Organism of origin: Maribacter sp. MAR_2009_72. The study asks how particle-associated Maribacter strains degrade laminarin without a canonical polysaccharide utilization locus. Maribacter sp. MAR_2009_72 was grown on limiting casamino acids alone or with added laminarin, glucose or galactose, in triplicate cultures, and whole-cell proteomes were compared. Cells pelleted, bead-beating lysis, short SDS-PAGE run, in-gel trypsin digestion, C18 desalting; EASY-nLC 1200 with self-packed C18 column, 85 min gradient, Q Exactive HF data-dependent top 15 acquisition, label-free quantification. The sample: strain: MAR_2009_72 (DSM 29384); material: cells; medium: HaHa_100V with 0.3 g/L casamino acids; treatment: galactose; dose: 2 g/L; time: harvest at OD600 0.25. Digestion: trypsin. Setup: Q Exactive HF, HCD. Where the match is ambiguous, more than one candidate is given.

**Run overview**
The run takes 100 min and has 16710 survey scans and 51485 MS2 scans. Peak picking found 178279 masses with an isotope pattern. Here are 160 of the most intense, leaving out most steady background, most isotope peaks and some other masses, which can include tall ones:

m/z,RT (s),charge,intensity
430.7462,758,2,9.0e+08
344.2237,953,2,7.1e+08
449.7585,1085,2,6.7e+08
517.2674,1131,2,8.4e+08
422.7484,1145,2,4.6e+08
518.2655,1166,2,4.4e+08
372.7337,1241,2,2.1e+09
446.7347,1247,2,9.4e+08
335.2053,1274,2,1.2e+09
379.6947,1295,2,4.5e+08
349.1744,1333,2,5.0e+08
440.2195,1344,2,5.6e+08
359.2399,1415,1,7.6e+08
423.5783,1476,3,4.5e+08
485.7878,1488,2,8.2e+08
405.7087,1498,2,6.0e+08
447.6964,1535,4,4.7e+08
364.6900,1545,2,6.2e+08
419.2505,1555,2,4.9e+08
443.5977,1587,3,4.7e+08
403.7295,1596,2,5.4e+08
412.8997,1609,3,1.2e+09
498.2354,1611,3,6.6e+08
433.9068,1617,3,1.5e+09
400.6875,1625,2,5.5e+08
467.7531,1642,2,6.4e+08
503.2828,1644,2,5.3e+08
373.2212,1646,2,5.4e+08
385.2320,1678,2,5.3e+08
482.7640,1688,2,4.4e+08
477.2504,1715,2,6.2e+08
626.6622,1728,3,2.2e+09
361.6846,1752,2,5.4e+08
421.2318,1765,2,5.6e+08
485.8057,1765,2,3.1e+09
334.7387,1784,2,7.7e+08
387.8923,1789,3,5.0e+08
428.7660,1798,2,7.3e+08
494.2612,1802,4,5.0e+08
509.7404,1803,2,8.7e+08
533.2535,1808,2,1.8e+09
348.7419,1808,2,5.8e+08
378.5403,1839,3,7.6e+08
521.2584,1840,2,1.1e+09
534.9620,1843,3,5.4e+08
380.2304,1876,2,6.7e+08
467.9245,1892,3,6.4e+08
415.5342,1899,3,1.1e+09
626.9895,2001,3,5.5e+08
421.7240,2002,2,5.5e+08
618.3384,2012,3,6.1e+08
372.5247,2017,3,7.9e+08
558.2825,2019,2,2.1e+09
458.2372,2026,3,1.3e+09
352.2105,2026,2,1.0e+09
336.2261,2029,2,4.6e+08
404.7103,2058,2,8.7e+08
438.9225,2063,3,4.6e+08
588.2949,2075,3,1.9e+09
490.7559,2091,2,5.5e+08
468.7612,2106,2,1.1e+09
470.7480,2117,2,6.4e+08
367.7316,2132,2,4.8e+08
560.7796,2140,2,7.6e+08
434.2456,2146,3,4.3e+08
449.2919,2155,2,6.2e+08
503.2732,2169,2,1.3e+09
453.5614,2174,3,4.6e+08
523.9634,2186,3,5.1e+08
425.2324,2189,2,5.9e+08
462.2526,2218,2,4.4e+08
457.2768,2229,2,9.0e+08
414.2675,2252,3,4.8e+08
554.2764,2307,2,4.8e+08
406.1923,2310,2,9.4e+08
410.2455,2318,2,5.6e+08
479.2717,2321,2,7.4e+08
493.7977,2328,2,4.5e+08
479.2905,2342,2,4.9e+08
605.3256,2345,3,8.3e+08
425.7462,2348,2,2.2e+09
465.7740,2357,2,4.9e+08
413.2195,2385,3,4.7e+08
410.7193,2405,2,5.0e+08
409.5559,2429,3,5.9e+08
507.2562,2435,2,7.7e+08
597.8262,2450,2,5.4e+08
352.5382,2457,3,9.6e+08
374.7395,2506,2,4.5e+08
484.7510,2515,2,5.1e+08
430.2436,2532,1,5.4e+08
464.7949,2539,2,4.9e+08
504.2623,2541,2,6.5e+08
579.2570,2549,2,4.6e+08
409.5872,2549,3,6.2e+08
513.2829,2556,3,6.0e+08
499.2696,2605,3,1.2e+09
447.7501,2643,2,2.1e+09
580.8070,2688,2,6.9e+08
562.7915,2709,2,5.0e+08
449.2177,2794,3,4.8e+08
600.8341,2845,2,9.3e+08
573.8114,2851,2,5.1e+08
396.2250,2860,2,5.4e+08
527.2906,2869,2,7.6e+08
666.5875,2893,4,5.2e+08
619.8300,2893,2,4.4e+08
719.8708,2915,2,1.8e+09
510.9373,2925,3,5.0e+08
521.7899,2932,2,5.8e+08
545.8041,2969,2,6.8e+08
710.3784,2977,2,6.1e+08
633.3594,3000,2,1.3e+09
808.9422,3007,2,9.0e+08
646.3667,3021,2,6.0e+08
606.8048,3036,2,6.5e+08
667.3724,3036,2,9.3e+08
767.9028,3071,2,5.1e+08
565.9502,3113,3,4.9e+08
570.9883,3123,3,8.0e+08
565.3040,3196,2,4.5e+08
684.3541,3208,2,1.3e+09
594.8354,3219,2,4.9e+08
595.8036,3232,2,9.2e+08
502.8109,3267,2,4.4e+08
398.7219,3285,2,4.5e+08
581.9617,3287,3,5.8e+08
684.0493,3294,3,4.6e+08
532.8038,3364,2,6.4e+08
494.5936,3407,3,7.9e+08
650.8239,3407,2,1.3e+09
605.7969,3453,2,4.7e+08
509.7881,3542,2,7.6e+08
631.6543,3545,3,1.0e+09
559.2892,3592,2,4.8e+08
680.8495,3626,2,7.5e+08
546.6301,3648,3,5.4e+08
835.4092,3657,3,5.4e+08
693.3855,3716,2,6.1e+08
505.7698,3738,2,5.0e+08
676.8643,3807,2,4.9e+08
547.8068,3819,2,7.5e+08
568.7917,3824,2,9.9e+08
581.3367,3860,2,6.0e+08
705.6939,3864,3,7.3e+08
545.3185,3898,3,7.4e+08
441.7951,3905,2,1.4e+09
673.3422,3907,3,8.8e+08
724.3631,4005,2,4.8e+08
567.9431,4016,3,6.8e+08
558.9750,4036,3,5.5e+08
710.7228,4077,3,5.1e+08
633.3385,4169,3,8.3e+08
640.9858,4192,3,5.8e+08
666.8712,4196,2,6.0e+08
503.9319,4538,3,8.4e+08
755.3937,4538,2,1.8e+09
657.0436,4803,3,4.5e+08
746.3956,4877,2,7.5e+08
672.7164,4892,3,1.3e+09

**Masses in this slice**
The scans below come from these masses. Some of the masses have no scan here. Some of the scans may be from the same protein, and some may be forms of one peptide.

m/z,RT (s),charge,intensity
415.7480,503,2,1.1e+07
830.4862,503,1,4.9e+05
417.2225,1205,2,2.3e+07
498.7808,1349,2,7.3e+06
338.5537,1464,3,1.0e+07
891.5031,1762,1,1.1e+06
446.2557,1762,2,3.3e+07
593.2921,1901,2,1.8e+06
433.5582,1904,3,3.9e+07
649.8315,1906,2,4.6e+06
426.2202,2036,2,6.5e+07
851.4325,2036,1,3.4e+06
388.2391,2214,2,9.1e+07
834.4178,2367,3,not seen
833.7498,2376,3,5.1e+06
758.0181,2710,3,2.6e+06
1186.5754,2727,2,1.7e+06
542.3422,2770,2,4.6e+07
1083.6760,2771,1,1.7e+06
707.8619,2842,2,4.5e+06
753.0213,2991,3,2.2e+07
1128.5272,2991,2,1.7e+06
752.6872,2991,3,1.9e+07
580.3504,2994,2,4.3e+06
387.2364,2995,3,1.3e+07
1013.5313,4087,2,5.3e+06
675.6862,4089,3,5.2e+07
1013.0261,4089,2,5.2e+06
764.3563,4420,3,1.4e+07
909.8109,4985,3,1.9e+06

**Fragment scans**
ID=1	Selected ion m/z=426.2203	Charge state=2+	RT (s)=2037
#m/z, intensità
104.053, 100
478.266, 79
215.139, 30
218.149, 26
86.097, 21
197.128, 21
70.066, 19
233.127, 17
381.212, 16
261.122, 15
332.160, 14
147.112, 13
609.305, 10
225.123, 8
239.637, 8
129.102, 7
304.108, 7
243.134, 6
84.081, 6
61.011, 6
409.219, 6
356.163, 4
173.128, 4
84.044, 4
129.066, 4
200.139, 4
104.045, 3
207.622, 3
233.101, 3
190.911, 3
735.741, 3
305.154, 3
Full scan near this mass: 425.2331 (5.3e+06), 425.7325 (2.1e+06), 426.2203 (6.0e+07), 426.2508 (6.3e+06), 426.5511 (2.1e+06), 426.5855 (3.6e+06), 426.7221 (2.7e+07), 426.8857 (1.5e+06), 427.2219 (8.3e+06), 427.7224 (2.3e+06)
Peak annotations: y1 (147.112); y2 (218.149); y3 (381.212); y4 (478.266); y4++ (239.637); y5 (609.305); y5++ (305.154); b2 (243.134); y1-H2O (129.102); y2-H2O (200.139); b2-H2O (225.123); b3-H2O (356.163); a2 (215.139); internal PY-CO (233.127); internal PY (261.122); internal PYA (332.160); imm P (70.066); imm E-H2O (84.044); imm K-NH3 (84.081); imm L/I (86.097); imm M (104.053)
Ranked matches:
  ELMPYAK (firm, 99%)
Protein: Sugar phosphate isomerase/epimerase (SAMN05192545_3207, A0ABY0UVZ0, Maribacter dokdonensis)

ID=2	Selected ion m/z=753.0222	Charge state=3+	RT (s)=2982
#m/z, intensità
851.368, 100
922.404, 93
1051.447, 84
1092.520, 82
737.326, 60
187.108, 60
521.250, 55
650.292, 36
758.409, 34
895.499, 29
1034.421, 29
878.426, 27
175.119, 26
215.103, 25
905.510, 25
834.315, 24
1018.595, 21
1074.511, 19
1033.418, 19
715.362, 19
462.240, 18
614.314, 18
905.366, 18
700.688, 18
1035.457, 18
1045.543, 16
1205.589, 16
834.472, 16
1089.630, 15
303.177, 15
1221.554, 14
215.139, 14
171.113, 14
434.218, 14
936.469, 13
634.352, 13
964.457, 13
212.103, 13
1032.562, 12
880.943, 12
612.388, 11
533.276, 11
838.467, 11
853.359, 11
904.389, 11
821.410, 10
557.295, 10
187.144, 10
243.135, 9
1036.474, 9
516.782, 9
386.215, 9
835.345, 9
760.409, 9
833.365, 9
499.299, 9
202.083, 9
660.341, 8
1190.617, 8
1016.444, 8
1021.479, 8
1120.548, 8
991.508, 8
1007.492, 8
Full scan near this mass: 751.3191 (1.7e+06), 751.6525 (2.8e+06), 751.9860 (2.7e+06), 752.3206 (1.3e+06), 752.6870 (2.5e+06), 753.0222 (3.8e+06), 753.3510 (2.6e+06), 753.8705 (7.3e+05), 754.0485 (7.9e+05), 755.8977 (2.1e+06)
Peak annotations: y1 (175.119); y2 (303.177); y3 (434.218); y4 (521.250); y5 (650.292); y6 (737.326); y8 (922.404); y9 (1051.447); y11 (1221.554); y18++ (1021.479); b2 (215.103); b8 (964.457); b10 (1092.520); y8-H2O (904.389); y9-NH3 (1034.421); b7-H2O (833.365); b10-H2O (1074.511); a2 (187.108); a8 (936.469); internal GI (171.113); internal NS (202.083); internal IE-CO (215.139); internal IE (243.135)
Ranked matches:
  DVYTKEDLAGIEANSESMQR isolated at M+1 (firm, 99%)

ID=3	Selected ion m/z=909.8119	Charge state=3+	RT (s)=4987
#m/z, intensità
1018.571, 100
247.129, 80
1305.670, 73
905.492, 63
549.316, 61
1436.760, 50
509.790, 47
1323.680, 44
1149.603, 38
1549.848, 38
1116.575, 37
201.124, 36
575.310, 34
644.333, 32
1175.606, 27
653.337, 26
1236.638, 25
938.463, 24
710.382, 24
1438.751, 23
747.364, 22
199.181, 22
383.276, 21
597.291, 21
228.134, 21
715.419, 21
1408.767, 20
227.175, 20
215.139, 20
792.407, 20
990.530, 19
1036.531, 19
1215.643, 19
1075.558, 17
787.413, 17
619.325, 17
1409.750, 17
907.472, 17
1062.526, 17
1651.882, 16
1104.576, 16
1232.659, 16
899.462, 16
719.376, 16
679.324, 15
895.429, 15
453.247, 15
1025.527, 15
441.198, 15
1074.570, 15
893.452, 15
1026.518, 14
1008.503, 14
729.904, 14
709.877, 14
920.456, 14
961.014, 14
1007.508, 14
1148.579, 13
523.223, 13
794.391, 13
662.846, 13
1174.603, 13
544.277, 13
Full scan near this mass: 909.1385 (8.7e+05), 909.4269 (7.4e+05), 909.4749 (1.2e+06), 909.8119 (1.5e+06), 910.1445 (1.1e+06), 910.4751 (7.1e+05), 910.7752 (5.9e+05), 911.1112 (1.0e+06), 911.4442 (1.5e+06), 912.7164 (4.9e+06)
Peak annotations: y2 (247.129); b2 (227.175); b3 (383.276); b7 (905.492); b7++ (453.247); b8 (1018.571); b8++ (509.790); b9 (1149.603); b9++ (575.310); b10 (1236.638); b11 (1323.680); b12 (1436.760); b13 (1549.848); b19++ (1075.558); b11-H2O (1305.670); b11-H2O++ (653.337); b12-H2O++ (709.877); b12-NH3++ (710.382); b21-H2O++ (1174.603); a2 (199.181); a12 (1408.767); internal SI (201.124); internal LT (215.139); internal NL (228.134)
Ranked matches:
  IIRPYFDLMSSILTTNLNGESLLD isolated at M+2 (good, 95%)

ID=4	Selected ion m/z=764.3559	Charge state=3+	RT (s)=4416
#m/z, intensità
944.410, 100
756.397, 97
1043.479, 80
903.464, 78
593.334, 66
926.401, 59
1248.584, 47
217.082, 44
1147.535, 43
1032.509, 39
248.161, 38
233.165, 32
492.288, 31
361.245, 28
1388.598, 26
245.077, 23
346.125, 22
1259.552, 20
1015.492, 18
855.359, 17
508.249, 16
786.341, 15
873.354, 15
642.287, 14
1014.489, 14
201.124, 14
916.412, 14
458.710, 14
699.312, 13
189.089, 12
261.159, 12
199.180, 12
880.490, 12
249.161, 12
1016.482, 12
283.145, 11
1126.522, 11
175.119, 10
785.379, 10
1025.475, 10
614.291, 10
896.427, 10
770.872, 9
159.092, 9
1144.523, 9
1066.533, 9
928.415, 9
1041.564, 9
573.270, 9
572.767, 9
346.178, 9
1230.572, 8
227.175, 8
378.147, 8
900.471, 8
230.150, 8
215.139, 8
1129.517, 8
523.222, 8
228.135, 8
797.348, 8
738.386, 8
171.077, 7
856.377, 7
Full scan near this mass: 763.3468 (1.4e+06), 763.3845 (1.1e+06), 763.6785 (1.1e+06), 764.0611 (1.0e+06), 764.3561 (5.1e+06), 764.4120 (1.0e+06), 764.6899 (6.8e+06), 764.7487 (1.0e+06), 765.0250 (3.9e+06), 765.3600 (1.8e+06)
Peak annotations: y2 (248.161); y3 (361.245); y4 (492.288); y5 (593.334); y6 (756.397); y7 (903.464); y8 (1032.509); y9 (1147.535); y10 (1248.584); b2 (261.159); b5 (642.287); b6 (699.312); b7 (786.341); b9 (944.410); b10 (1043.479); b11 (1144.523); b11++ (572.767); b12 (1259.552); b13 (1388.598); y2-H2O (230.150); y6-H2O (738.386); y8-H2O (1014.489); y8-NH3 (1015.492); y8-NH3++ (508.249); y9-H2O (1129.517); y10-H2O (1230.572); b8-H2O (855.359); b9-H2O (926.401); b10-H2O (1025.475); b11-H2O (1126.522); a2 (233.165); a5 (614.291); a9 (916.412); internal VT (201.124); internal LT (215.139); internal TD (217.082); internal ED (245.077); internal TDE (346.125); internal TML (346.178); b11++ isotope (573.270)
Ranked matches:
  FLEDHGSSAVTDEFYTMLTK (firm, 99%)
Protein: Sugar phosphate isomerase/epimerase (SAMN05192545_3089, A0ABY0UVA0, Maribacter dokdonensis)

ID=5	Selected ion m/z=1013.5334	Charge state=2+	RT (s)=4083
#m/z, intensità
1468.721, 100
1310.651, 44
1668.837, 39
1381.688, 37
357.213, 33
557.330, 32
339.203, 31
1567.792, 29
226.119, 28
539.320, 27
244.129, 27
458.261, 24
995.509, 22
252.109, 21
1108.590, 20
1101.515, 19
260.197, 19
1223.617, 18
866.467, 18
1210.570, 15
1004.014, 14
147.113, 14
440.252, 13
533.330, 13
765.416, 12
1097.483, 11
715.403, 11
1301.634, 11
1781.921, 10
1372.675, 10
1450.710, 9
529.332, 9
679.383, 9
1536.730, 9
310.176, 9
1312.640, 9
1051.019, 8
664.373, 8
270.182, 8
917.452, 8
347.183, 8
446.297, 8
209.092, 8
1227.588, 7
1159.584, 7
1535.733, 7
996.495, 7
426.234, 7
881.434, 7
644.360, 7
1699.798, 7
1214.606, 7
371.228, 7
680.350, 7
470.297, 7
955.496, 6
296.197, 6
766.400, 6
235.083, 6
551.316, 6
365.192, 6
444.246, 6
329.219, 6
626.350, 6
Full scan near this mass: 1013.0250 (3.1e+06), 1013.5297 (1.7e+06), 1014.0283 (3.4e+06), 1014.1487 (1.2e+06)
Peak annotations: y1 (147.113); y2 (260.197); y4 (446.297); y5 (533.330); y6 (664.373); y7 (765.416); y8 (866.467); y9 (995.509); y10 (1108.590); y11 (1223.617); y12 (1310.651); y13 (1381.688); y14 (1468.721); y15 (1567.792); y16 (1668.837); y17 (1781.921); b2 (244.129); b3 (357.213); b4 (458.261); b5 (557.330); b6 (644.360); b7 (715.403); b9 (917.452); b11 (1159.584); y14-H2O (1450.710); b2-H2O (226.119); b3-H2O (339.203); b4-H2O (440.252); b5-H2O (539.320); b6-H2O (626.350); a3 (329.219); a5 (529.332); p-H2O++ (1004.014)
Ranked matches:
  DKLTVSASDLETTMSSVIK isolated at M+1 (firm, 99%)

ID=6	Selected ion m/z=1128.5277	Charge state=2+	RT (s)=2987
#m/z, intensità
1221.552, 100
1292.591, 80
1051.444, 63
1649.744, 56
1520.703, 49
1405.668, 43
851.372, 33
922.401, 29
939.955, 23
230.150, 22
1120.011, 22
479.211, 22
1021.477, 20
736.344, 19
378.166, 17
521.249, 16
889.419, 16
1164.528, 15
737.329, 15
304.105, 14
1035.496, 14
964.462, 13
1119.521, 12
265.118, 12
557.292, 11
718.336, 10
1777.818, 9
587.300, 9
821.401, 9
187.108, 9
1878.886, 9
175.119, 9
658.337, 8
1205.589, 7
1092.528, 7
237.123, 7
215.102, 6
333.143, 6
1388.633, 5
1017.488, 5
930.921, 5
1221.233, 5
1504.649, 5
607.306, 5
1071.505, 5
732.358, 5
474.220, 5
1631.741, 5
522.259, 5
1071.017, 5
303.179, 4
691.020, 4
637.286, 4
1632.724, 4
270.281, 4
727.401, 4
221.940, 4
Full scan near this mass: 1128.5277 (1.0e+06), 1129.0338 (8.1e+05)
Peak annotations: y1 (175.119); y2 (303.179); y4 (521.249); y6 (737.329); y8 (922.401); y9 (1051.444); y10 (1164.528); y11 (1221.552); y12 (1292.591); y14 (1520.703); y15 (1649.744); y16 (1777.818); y16++ (889.419); y17 (1878.886); y17++ (939.955); y18++ (1021.477); y19++ (1071.017); b2 (215.102); b3 (378.166); b4 (479.211); b5 (607.306); b6 (736.344); b7 (851.372); b8 (964.462); b9 (1035.496); b10 (1092.528); b11 (1205.589); b13 (1405.668); y15-H2O (1631.741); y15-NH3 (1632.724); b6-H2O (718.336); b9-H2O (1017.488); a2 (187.108); p-H2O++ (1119.521); p-NH3++ (1120.011); internal TK (230.150); internal YT-CO (237.123); internal YT (265.118); internal TKED (474.220); internal YTKE (522.259)
Ranked matches:
  DVYTKEDLAGIEANSESMQR (firm, 99%)

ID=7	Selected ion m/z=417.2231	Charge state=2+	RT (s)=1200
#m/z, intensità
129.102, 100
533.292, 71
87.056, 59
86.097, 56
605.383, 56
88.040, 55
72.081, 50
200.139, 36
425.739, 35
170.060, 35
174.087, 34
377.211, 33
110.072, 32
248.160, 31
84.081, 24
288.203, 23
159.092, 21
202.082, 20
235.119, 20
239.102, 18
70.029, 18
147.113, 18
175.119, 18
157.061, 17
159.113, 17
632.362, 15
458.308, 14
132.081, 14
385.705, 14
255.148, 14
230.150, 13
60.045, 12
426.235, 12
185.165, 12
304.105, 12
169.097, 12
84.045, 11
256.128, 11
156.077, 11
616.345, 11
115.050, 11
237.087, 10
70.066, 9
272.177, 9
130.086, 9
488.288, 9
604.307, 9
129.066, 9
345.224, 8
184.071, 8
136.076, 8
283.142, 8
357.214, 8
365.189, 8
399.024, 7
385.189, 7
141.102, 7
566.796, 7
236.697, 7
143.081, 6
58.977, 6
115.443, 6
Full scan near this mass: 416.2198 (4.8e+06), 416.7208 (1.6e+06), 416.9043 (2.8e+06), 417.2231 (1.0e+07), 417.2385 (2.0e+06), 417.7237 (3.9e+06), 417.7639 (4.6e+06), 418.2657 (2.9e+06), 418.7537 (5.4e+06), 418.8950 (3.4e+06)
Peak annotations: y1 (147.113); y2 (248.160); y5 (533.292); y6 (632.362); b2 (202.082); y1-H2O (129.102); y1-NH3 (130.086); y2-H2O (230.150); b2-H2O (184.071); b3-H2O (283.142); a1 (87.056); a2 (174.087); imm S (60.045); imm V (72.081); imm K-NH3 (84.081); imm L/I (86.097); imm D (88.040)
Ranked matches:
  NSVDGLTK (fair, 70%)
  anything else (speculative, 30%)
Protein: Sugar phosphate isomerase/epimerase (SAMN05192545_3207, A0ABY0UVZ0, Maribacter dokdonensis), if the peptide is right

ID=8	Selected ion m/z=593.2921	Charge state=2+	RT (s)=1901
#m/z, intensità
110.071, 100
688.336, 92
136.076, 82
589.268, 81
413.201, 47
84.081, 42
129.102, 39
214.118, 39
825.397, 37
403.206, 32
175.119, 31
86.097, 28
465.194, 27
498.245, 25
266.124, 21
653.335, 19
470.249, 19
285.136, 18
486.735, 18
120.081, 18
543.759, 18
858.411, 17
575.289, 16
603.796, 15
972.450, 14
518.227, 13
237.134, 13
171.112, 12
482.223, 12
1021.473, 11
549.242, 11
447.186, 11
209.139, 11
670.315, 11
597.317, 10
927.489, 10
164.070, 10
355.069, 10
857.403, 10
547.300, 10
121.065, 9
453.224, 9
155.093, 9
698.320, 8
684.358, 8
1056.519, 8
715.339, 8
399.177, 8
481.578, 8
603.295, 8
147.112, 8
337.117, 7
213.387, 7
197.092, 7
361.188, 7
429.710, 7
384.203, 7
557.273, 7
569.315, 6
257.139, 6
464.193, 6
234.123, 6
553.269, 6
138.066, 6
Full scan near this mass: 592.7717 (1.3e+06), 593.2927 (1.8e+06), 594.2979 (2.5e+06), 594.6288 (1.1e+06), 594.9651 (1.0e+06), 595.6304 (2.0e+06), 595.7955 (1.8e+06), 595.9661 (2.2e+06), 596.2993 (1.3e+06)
Peak annotations: y1 (175.119); y3 (403.206); y4 (518.227); y5 (589.268); y6 (688.336); y7 (825.397); y7++ (413.201); y8++ (486.735); y9++ (543.759); b2 (214.118); b3 (361.188); b4 (498.245); b5 (597.317); b2-NH3 (197.092); a4 (470.249); a5 (569.315); internal VA (171.112); internal HV-CO (209.139); internal HV (237.134); internal FH-CO (257.139); internal FH (285.136); internal FHV (384.203); internal NFH (399.177); imm H (110.071); imm F (120.081)
Ranked matches:
  VNFHVADNNR (firm, 99%)
Protein: Sugar phosphate isomerase/epimerase (SAMN05192545_3089, A0ABY0UVA0, Maribacter dokdonensis)

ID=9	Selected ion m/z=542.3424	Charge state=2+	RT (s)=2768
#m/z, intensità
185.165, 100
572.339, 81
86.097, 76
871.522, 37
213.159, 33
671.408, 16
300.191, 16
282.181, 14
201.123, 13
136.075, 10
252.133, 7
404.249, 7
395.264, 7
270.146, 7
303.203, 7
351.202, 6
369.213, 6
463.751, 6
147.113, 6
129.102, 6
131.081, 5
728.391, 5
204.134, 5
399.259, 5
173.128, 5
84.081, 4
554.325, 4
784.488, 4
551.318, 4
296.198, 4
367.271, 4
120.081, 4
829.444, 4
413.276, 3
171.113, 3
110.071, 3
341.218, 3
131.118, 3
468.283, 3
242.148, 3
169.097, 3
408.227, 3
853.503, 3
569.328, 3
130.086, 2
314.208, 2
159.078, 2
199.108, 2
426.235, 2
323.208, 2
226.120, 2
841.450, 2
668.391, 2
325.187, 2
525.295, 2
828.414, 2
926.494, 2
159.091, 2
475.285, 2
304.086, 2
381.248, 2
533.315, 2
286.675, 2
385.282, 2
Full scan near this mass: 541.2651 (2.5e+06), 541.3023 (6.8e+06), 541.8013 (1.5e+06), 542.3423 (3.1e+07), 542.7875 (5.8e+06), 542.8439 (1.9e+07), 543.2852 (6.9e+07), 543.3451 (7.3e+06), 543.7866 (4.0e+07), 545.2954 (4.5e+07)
Peak annotations: y1 (147.113); y2 (204.134); y3 (303.203); y4 (404.249); y5 (475.285); y6 (572.339); y6++ (286.675); y7 (671.408); y8 (784.488); y9 (871.522); b2 (213.159); b3 (300.191); b4 (413.276); y1-H2O (129.102); y1-NH3 (130.086); y6-H2O (554.325); y9-H2O (853.503); b3-H2O (282.181); b4-H2O (395.264); a2 (185.165); a4 (385.282); internal PA (169.097); internal IS-CO (173.128); internal IS (201.123); internal PAT-H2O (252.133); internal PAT (270.146); internal ISL-H2O (296.198); internal ISL (314.208); internal VPAT (369.213); internal LVPA (381.248); internal PATVG (426.235); imm K-NH3 (84.081); imm L/I (86.097)
Ranked matches:
  VISLVPATVGK (firm, 99%)
Protein: Sugar phosphate isomerase/epimerase (SAMN05192545_3089, A0ABY0UVA0, Maribacter dokdonensis)

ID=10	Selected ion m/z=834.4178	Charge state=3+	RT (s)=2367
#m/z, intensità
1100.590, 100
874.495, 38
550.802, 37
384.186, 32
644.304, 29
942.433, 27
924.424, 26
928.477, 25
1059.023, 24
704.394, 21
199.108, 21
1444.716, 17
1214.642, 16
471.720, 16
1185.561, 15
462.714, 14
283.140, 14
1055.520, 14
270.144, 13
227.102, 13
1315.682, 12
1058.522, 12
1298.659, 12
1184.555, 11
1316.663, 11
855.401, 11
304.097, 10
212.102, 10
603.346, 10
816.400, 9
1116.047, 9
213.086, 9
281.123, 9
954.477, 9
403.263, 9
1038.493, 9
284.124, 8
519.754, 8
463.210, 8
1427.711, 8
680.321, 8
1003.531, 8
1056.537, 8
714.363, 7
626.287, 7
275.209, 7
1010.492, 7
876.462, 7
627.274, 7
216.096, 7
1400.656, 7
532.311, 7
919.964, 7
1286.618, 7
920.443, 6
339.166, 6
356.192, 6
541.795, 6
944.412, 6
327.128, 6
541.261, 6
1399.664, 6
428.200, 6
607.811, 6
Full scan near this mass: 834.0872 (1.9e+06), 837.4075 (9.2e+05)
Peak annotations: y2 (275.209); y3 (403.263); y4 (532.311); y5 (603.346); y6 (704.394); y8 (874.495); y9 (1003.531); y10 (1100.590); y10++ (550.802); y11 (1214.642); y11++ (607.811); y12 (1315.682); y13 (1444.716); y17++ (928.477); y19++ (1058.522); b2 (199.108); b3 (270.144); b4 (384.186); b6 (644.304); b8 (855.401); b9 (942.433); b10 (1055.520); b11 (1184.555); b13 (1399.664); y10-H2O++ (541.795); y12-NH3 (1298.659); y13-NH3 (1427.711); y13-NH3++ (714.363); y17-NH3++ (919.964); b6-H2O (626.287); b6-NH3 (627.274); b9-H2O (924.424); b10-NH3 (1038.493); a4 (356.192); internal NP (212.102); internal TN (216.096); internal PE (227.102); internal PAN (283.140); internal PEG (284.124); internal PNSIE (541.261); y19++ isotope (1059.023); b11 isotope (1185.561); b13 isotope (1400.656)
Ranked matches:
  TPANPYPNSIETNPEGLTAEQKK isolated at M+2 (good, 95%)
Protein: Sugar phosphate isomerase/epimerase (SAMN05192545_3089, A0ABY0UVA0, Maribacter dokdonensis)

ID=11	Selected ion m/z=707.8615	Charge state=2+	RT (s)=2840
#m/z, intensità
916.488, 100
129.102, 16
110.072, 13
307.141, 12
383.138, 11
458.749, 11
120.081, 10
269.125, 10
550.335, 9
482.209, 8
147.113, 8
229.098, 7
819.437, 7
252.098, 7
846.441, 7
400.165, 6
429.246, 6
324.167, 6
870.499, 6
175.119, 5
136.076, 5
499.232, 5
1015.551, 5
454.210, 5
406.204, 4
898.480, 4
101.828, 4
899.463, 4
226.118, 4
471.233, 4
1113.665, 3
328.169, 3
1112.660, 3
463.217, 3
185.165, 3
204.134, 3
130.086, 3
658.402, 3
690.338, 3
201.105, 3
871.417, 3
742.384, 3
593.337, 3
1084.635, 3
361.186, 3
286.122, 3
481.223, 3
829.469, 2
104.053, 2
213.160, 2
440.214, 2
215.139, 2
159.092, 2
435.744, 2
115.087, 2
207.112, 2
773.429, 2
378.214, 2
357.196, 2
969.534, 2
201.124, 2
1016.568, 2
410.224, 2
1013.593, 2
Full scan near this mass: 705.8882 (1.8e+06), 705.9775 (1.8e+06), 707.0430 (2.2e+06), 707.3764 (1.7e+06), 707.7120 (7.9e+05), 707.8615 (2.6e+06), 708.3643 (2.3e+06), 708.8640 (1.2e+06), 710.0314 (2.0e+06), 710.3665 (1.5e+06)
Peak annotations: y1 (175.119); y4 (550.335); y7 (819.437); y7++ (410.224); y8 (916.488); y8++ (458.749); y9 (1015.551); b3 (269.125); b4 (400.165); b5 (499.232); y8-H2O (898.480); y8-NH3 (899.463); b3-NH3 (252.098); b4-NH3 (383.138); b5-H2O (481.223); b5-NH3 (482.209); internal IV-CO (185.165); internal IV (213.160); internal GPM (286.122); internal PMV (328.169); imm M (104.053); imm Y (136.076)
Ranked matches:
  NGPMVPPGDYIVR (firm, 99%)

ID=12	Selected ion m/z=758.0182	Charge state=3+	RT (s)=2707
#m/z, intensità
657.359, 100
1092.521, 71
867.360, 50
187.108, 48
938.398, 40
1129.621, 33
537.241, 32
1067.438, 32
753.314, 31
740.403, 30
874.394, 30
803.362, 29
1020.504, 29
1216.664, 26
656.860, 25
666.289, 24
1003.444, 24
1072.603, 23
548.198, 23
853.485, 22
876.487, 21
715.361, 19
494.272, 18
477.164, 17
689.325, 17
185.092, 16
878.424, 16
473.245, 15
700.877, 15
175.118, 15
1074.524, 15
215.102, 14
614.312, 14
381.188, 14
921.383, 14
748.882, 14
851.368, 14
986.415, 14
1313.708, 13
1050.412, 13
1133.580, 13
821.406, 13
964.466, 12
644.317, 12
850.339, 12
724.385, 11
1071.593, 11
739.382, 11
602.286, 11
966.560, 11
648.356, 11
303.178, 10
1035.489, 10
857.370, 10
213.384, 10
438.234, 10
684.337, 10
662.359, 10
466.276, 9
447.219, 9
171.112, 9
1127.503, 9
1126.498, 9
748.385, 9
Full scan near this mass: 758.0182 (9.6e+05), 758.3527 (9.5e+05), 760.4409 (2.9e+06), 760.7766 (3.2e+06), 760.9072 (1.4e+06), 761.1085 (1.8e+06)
Compared with scan 6, this peptide measures about 15.99 Da heavier. Shared peaks include scan 6's b2, b7, b8, b9, b10, y1 and y2. Moved by the same mass: scan 6's y4 to 537.241, y6 to 753.314, y8 to 938.398, y9 to 1067.438.
Peak annotations: y1 (175.118); y2 (303.178); y4 (537.241); y5 (666.289); y6 (753.314); y7 (867.360); y8 (938.398); y9 (1067.438); b2 (215.102); b7 (851.368); b8 (964.466); b9 (1035.489); b10 (1092.521); y4-CH4SO (473.245); y5-CH4SO (602.286); y7-CH4SO (803.362); y7-NH3 (850.339); y8-CH4SO (874.394); y8-NH3 (921.383); y9-CH4SO (1003.444); y9-NH3 (1050.412); b10-H2O (1074.524); a2 (187.108)
Ranked matches:
  DVYTKEDLAGIEANSESM(+15.99)QR (firm, 99%)

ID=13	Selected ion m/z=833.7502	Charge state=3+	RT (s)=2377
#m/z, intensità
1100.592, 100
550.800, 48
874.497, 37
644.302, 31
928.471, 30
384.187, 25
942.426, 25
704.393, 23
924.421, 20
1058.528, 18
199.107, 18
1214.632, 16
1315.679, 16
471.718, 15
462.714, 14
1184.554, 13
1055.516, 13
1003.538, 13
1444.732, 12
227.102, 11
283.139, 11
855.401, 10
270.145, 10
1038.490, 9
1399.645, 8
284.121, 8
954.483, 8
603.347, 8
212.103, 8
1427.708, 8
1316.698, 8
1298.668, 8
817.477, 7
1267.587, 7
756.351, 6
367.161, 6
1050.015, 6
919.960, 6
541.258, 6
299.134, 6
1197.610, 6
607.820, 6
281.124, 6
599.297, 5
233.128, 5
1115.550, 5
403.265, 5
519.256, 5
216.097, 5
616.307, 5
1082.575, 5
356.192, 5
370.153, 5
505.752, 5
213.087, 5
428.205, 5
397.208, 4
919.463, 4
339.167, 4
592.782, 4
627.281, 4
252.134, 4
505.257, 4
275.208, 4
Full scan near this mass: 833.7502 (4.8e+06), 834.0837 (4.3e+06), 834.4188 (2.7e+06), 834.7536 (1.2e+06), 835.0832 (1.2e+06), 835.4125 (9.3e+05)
Peak annotations: y2 (275.208); y3 (403.265); y5 (603.347); y6 (704.393); y7 (817.477); y8 (874.497); y9 (1003.538); y10 (1100.592); y10++ (550.800); y11 (1214.632); y11++ (607.820); y12 (1315.679); y13 (1444.732); y17++ (928.471); y19++ (1058.528); y20++ (1115.550); b2 (199.107); b3 (270.145); b4 (384.187); b6 (644.302); b8 (855.401); b9 (942.426); b10 (1055.516); b11 (1184.554); b13 (1399.645); y10-H2O (1082.575); y11-NH3 (1197.610); y13-NH3 (1427.708); y17-H2O++ (919.463); y17-NH3++ (919.960); y19-NH3++ (1050.015); b3-H2O (252.134); b4-NH3 (367.161); b6-NH3 (627.281); b9-H2O (924.421); b10-NH3 (1038.490); b12-H2O (1267.587); a4 (356.192); a6 (616.307); internal NP (212.103); internal TN (216.097); internal PE (227.102); internal PNS-H2O (281.124); internal PAN (283.139); internal PEG (284.121); internal PNS (299.134); internal PEGL (397.208); internal PNSIE (541.258)
Ranked matches:
  TPANPYPNSIETNPEGLTAEQKK (fair, 75%)
  PTANPYPNSIETNPEGLTAEQKK (speculative, 20%)
Protein: Sugar phosphate isomerase/epimerase (SAMN05192545_3089, A0ABY0UVA0, Maribacter dokdonensis), if the peptide is right

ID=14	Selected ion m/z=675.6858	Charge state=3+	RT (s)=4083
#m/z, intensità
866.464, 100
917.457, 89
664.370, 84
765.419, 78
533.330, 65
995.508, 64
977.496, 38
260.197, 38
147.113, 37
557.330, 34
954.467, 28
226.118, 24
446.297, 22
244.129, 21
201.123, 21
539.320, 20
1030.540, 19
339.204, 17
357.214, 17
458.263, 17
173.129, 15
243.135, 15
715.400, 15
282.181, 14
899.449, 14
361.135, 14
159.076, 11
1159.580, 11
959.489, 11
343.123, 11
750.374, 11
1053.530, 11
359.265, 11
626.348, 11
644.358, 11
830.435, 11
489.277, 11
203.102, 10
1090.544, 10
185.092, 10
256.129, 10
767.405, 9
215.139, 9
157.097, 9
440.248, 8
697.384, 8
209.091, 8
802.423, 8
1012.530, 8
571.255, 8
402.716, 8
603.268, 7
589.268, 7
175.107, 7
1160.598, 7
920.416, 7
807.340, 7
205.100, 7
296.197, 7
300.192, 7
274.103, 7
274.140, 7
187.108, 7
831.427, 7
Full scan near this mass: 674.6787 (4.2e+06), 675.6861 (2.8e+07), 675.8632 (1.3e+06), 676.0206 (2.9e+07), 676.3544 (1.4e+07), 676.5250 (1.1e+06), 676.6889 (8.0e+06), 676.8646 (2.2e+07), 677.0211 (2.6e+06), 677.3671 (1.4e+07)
Peak annotations: y1 (147.113); y2 (260.197); y3 (359.265); y4 (446.297); y5 (533.330); y6 (664.370); y7 (765.419); y8 (866.464); y9 (995.508); b2 (244.129); b3 (357.214); b4 (458.263); b5 (557.330); b6 (644.358); b7 (715.400); b8 (802.423); b9 (917.457); b10 (1030.540); b11 (1159.580); y4-NH3++ (215.139); y9-H2O (977.496); b2-H2O (226.118); b3-H2O (339.204); b4-H2O (440.248); b5-H2O (539.320); b6-H2O (626.348); b7-H2O (697.384); b9-H2O (899.449); b10-H2O (1012.530); internal SA (159.076); internal TV-CO (173.129); internal TT-CO (175.107); internal TT-H2O (185.092); internal VS (187.108); internal TV (201.123); internal TT (203.102); internal LE (243.135); internal SSV-H2O (256.129); internal ASD (274.103); internal SSV (274.140); internal SVI-H2O (282.181); internal SVI (300.192); internal SASD (361.135)
Ranked matches:
  DKLTVSASDLETTMSSVIK (firm, 99%)

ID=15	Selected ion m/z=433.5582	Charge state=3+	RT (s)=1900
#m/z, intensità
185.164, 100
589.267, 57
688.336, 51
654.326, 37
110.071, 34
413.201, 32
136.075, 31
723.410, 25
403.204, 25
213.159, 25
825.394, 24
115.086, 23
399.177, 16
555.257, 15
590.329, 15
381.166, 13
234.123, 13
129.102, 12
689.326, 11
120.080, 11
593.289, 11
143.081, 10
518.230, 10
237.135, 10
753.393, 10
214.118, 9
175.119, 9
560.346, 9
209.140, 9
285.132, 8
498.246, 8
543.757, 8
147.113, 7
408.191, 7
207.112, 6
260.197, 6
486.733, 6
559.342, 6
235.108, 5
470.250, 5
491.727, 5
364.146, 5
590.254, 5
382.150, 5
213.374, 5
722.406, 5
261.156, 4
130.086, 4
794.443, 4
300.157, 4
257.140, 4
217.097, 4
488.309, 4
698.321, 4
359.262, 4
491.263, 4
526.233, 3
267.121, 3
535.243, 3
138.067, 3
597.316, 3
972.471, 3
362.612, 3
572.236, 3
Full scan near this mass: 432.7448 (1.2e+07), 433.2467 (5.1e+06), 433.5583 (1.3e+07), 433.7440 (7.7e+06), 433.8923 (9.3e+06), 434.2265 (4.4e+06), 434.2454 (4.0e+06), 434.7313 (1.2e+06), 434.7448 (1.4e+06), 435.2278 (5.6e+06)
Relative to scan 8, the neutral mass is about 113.08 Da heavier. Shared peaks include scan 8's y3, y4, y5, y6, y7, y7++, y8++ and y9++.
Peak annotations: y1 (175.119); y3 (403.204); y4 (518.230); y5 (589.267); y6 (688.336); y7 (825.394); y7++ (413.201); y8 (972.471); y8++ (486.733); y9++ (543.757); y10++ (593.289); b2 (213.159); y5-NH3 (572.236); y9-NH3++ (535.243); a2 (185.164); internal HV-CO (209.140); internal VN (214.118); internal HV (237.135); internal FH-CO (257.140); internal FH (285.132); internal NFH (399.177); internal VNFH (498.246); imm H (110.071); imm F (120.080)
Ranked matches:
  LVNFHVADNNR (firm, 99%)
Protein: Sugar phosphate isomerase/epimerase (SAMN05192545_3089, A0ABY0UVA0, Maribacter dokdonensis)
Further peaks fit a co-eluting peptide: IVVFM(+15.99)NK/2 at m/z 433.74, with y1 (147.113); y2 (261.156); y3 (408.191); y4 (555.257); y5 (654.326); y6 (753.393)

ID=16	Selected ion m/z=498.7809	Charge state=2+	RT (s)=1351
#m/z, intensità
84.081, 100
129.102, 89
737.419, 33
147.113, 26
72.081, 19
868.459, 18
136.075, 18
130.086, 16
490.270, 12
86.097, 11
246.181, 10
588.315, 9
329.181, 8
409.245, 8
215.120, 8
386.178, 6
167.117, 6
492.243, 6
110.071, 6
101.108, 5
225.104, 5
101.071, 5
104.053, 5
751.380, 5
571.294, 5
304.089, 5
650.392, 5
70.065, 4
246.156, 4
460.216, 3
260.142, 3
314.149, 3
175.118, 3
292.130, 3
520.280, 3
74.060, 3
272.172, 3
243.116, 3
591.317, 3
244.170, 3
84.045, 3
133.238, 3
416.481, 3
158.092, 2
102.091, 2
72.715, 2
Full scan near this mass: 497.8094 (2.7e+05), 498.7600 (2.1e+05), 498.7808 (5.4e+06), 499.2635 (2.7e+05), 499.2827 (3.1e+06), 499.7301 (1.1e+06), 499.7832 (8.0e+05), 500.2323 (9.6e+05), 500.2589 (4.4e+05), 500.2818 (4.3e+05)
Peak annotations: y1 (147.113); y2 (246.181); y3 (409.245); y5 (650.392); y6 (737.419); y7 (868.459); b2 (260.142); b5 (588.315); b6 (751.380); y1-H2O (129.102); y1-NH3 (130.086); y4-NH3 (520.280); b2-NH3 (243.116); b5-NH3 (571.294); a1 (101.108); p-NH3++ (490.270); internal QY (292.130); internal SIQ (329.181); internal SIQY (492.243); imm V (72.081); imm Q-NH3 (84.045); imm K-NH3 (84.081); imm L/I (86.097); imm Q (101.071); imm M (104.053); imm Y (136.075)
Ranked matches:
  KMSIQYVK (firm, 99%)
Protein: Sugar phosphate isomerase/epimerase (SAMN05192545_3089, A0ABY0UVA0, Maribacter dokdonensis)

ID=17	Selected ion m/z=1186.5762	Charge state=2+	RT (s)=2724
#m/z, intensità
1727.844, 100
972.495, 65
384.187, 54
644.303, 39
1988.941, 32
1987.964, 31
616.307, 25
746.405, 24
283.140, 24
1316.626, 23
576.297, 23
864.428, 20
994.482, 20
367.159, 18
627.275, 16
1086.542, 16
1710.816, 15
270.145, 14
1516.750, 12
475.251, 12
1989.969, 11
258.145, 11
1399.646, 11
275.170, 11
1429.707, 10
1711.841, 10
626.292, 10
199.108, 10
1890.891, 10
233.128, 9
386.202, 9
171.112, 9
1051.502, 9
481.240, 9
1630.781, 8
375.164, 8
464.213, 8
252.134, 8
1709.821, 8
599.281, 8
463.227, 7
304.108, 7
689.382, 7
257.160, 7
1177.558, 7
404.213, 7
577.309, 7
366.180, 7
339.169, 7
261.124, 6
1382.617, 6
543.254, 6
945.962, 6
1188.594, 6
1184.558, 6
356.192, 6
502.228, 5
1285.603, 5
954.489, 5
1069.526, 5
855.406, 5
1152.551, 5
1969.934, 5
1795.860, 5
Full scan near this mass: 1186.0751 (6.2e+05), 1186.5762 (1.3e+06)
Peak annotations: y2 (275.170); y3 (404.213); y4 (475.251); y5 (576.297); y6 (689.382); y7 (746.405); y9 (972.495); y10 (1086.542); y12 (1316.626); y13 (1429.707); y14 (1516.750); y15 (1630.781); y16 (1727.844); y16++ (864.428); y17 (1890.891); y17++ (945.962); y18 (1987.964); y18++ (994.482); y19++ (1051.502); b2 (199.108); b3 (270.145); b4 (384.187); b5 (481.240); b6 (644.303); b8 (855.406); b11 (1184.558); b12 (1285.603); b13 (1399.646); b17 (1795.860); y2-H2O (257.160); y2-NH3 (258.145); y3-H2O (386.202); y9-H2O (954.489); y10-NH3 (1069.526); y16-H2O (1709.821); y16-NH3 (1710.816); y18-H2O (1969.934); b3-H2O (252.134); b4-H2O (366.180); b4-NH3 (367.159); b5-H2O (463.227); b5-NH3 (464.213); b6-H2O (626.292); b6-NH3 (627.275); b13-NH3 (1382.617); a2 (171.112); a4 (356.192); a6 (616.307); p-NH3++ (1177.558); internal PY-CO (233.128); internal PY (261.124); internal PAN (283.140); internal NPY (375.164); internal PANPY (543.254)
Ranked matches:
  TPANPYPNSIETNPEGLTAEQK isolated at M+1 (firm, 99%)
Protein: Sugar phosphate isomerase/epimerase (SAMN05192545_3089, A0ABY0UVA0, Maribacter dokdonensis)

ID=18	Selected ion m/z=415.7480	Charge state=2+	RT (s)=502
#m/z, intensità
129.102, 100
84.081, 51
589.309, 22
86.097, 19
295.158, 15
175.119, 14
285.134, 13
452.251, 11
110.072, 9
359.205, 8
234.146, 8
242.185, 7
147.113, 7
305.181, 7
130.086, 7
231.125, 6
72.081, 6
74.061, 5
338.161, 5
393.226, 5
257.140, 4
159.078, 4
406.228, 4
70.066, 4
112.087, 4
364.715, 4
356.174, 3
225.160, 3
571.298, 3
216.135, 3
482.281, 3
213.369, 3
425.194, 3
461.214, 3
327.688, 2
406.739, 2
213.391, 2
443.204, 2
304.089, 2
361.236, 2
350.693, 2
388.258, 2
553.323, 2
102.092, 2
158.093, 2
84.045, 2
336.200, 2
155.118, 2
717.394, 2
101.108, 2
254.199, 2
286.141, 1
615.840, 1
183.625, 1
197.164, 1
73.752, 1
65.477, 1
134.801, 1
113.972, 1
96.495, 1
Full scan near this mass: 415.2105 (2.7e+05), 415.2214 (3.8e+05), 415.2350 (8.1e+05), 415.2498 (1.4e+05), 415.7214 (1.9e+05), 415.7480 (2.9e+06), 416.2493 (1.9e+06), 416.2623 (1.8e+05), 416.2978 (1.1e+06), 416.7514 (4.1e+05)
Peak annotations: y1 (147.113); y2 (234.146); y3 (305.181); y4 (452.251); y5 (589.309); y5++ (295.158); y6++ (359.205); b2 (242.185); y1-H2O (129.102); y1-NH3 (130.086); y2-H2O (216.135); y5-H2O (571.298); y6-NH3++ (350.693); b2-NH3 (225.160); b3-H2O (361.236); p-H2O++ (406.739); internal HFA (356.174); internal HFAS (443.204); imm K-NH3 (84.081); imm L/I (86.097); imm K (101.108); imm H (110.072)
Ranked matches:
  LKHFASK (firm, 99%)

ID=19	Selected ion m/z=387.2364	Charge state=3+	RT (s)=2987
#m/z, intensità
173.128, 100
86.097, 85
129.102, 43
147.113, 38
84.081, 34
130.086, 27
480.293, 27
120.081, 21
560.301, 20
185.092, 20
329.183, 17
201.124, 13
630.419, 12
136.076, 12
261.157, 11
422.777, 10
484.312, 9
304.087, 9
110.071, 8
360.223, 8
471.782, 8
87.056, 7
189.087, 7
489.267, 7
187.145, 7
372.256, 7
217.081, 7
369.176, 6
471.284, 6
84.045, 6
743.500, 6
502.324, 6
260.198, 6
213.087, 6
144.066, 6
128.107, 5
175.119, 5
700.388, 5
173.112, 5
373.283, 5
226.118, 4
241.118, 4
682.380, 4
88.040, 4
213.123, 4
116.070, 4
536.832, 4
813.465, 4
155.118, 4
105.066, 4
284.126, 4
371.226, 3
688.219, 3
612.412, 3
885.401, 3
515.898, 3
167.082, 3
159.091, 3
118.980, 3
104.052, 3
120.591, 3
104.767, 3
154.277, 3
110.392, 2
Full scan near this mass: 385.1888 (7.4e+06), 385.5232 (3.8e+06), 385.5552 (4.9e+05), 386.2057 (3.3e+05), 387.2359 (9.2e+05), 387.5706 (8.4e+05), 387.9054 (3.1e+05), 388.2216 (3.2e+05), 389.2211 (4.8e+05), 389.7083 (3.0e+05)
Peak annotations: y1 (147.113); y2 (260.198); y3 (373.283); y3++ (187.145); y4 (502.324); y5 (630.419); y6 (743.500); y6++ (372.256); y7++ (422.777); y8++ (480.293); y9++ (536.832); b2 (201.124); y1-H2O (129.102); y1-NH3 (130.086); y4-H2O (484.312); y5-H2O (612.412); y8-H2O++ (471.284); y8-NH3++ (471.782); a2 (173.128); internal DT-CO (189.087); internal DT (217.081); internal LKE (371.226); imm E-H2O (84.045); imm K-NH3 (84.081); imm L/I (86.097); imm D (88.040)
Ranked matches:
  SIDTLKELIK (firm, 99%)
Protein: Sugar phosphate isomerase/epimerase (SAMN05192545_3089, A0ABY0UVA0, Maribacter dokdonensis)

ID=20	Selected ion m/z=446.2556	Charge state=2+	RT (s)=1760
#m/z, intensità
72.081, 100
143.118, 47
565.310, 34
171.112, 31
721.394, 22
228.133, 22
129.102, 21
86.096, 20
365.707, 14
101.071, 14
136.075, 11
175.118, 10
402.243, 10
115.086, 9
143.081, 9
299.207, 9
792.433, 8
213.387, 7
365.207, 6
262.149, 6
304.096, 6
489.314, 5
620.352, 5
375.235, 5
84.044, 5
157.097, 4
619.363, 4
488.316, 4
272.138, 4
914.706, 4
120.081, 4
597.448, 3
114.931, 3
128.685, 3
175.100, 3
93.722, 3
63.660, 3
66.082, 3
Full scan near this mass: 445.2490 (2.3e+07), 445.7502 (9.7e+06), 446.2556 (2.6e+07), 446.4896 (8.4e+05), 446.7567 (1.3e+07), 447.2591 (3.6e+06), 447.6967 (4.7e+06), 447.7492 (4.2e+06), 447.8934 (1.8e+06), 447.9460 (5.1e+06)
Peak annotations: y1 (175.118); y3 (402.243); y4 (565.310); y6 (721.394); y7 (792.433); b2 (171.112); b3 (228.133); y2-NH3 (272.138); a2 (143.118); internal GV-CO (129.102); internal GV (157.097); imm V (72.081); imm L/I (86.096); imm Y (136.075)
Ranked matches:
  VAGVYLNR (firm, 99%)
Protein: Endolytic murein transglycosylase (mltG, A0ABY0U9G0, Maribacter dokdonensis)

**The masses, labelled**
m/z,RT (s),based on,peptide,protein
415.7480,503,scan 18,LKHFASK,-
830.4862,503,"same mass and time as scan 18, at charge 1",LKHFASK,-
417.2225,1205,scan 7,NSVDGLTK (uncertain),"Sugar phosphate isomerase/epimerase (A0ABY0UVZ0), if the peptide is right"
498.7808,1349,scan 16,KMSIQYVK,Sugar phosphate isomerase/epimerase (A0ABY0UVA0)
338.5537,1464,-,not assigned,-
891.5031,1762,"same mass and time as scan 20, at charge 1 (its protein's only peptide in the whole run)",VAGVYLNR,mltG (rests on one peptide)
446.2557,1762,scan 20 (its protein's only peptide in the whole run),VAGVYLNR,mltG (rests on one peptide)
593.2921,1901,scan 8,VNFHVADNNR,Sugar phosphate isomerase/epimerase (A0ABY0UVA0)
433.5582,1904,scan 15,LVNFHVADNNR,Sugar phosphate isomerase/epimerase (A0ABY0UVA0)
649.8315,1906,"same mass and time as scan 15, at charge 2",LVNFHVADNNR,Sugar phosphate isomerase/epimerase (A0ABY0UVA0)
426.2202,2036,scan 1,ELMPYAK,Sugar phosphate isomerase/epimerase (A0ABY0UVZ0)
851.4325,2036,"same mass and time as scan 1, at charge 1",ELMPYAK,Sugar phosphate isomerase/epimerase (A0ABY0UVZ0)
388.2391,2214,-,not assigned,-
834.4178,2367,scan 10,TPANPYPNSIETNPEGLTAEQKK isolated at M+2,Sugar phosphate isomerase/epimerase (A0ABY0UVA0)
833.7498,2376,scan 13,TPANPYPNSIETNPEGLTAEQKK (uncertain),"Sugar phosphate isomerase/epimerase (A0ABY0UVA0), if the peptide is right"
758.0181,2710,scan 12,DVYTKEDLAGIEANSESM(+15.99)QR,-
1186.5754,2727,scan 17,TPANPYPNSIETNPEGLTAEQK isolated at M+1,Sugar phosphate isomerase/epimerase (A0ABY0UVA0)
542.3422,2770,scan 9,VISLVPATVGK,Sugar phosphate isomerase/epimerase (A0ABY0UVA0)
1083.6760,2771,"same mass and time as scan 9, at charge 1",VISLVPATVGK,Sugar phosphate isomerase/epimerase (A0ABY0UVA0)
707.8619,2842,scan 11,NGPMVPPGDYIVR,-
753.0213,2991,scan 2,DVYTKEDLAGIEANSESMQR isolated at M+1,-
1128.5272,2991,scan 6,DVYTKEDLAGIEANSESMQR,-
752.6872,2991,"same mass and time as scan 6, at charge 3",DVYTKEDLAGIEANSESMQR,-
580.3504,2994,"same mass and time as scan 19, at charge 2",SIDTLKELIK,Sugar phosphate isomerase/epimerase (A0ABY0UVA0)
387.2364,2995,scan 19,SIDTLKELIK,Sugar phosphate isomerase/epimerase (A0ABY0UVA0)
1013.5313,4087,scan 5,DKLTVSASDLETTMSSVIK isolated at M+1,-
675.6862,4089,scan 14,DKLTVSASDLETTMSSVIK,-
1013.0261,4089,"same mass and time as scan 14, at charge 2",DKLTVSASDLETTMSSVIK,-
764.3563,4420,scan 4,FLEDHGSSAVTDEFYTMLTK,Sugar phosphate isomerase/epimerase (A0ABY0UVA0)
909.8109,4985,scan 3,IIRPYFDLMSSILTTNLNGESLLD isolated at M+2,-

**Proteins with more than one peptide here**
- Scans 4, 8, 9, 10, 15, 16, 17 and 19: 8 peptides of Sugar phosphate isomerase/epimerase (SAMN05192545_3089, A0ABY0UVA0, Maribacter dokdonensis). These scans cover residues 76-83, 96-106, 195-205, 242-284 and 286-295 of its 295 residues. Scan 13 may belong here too.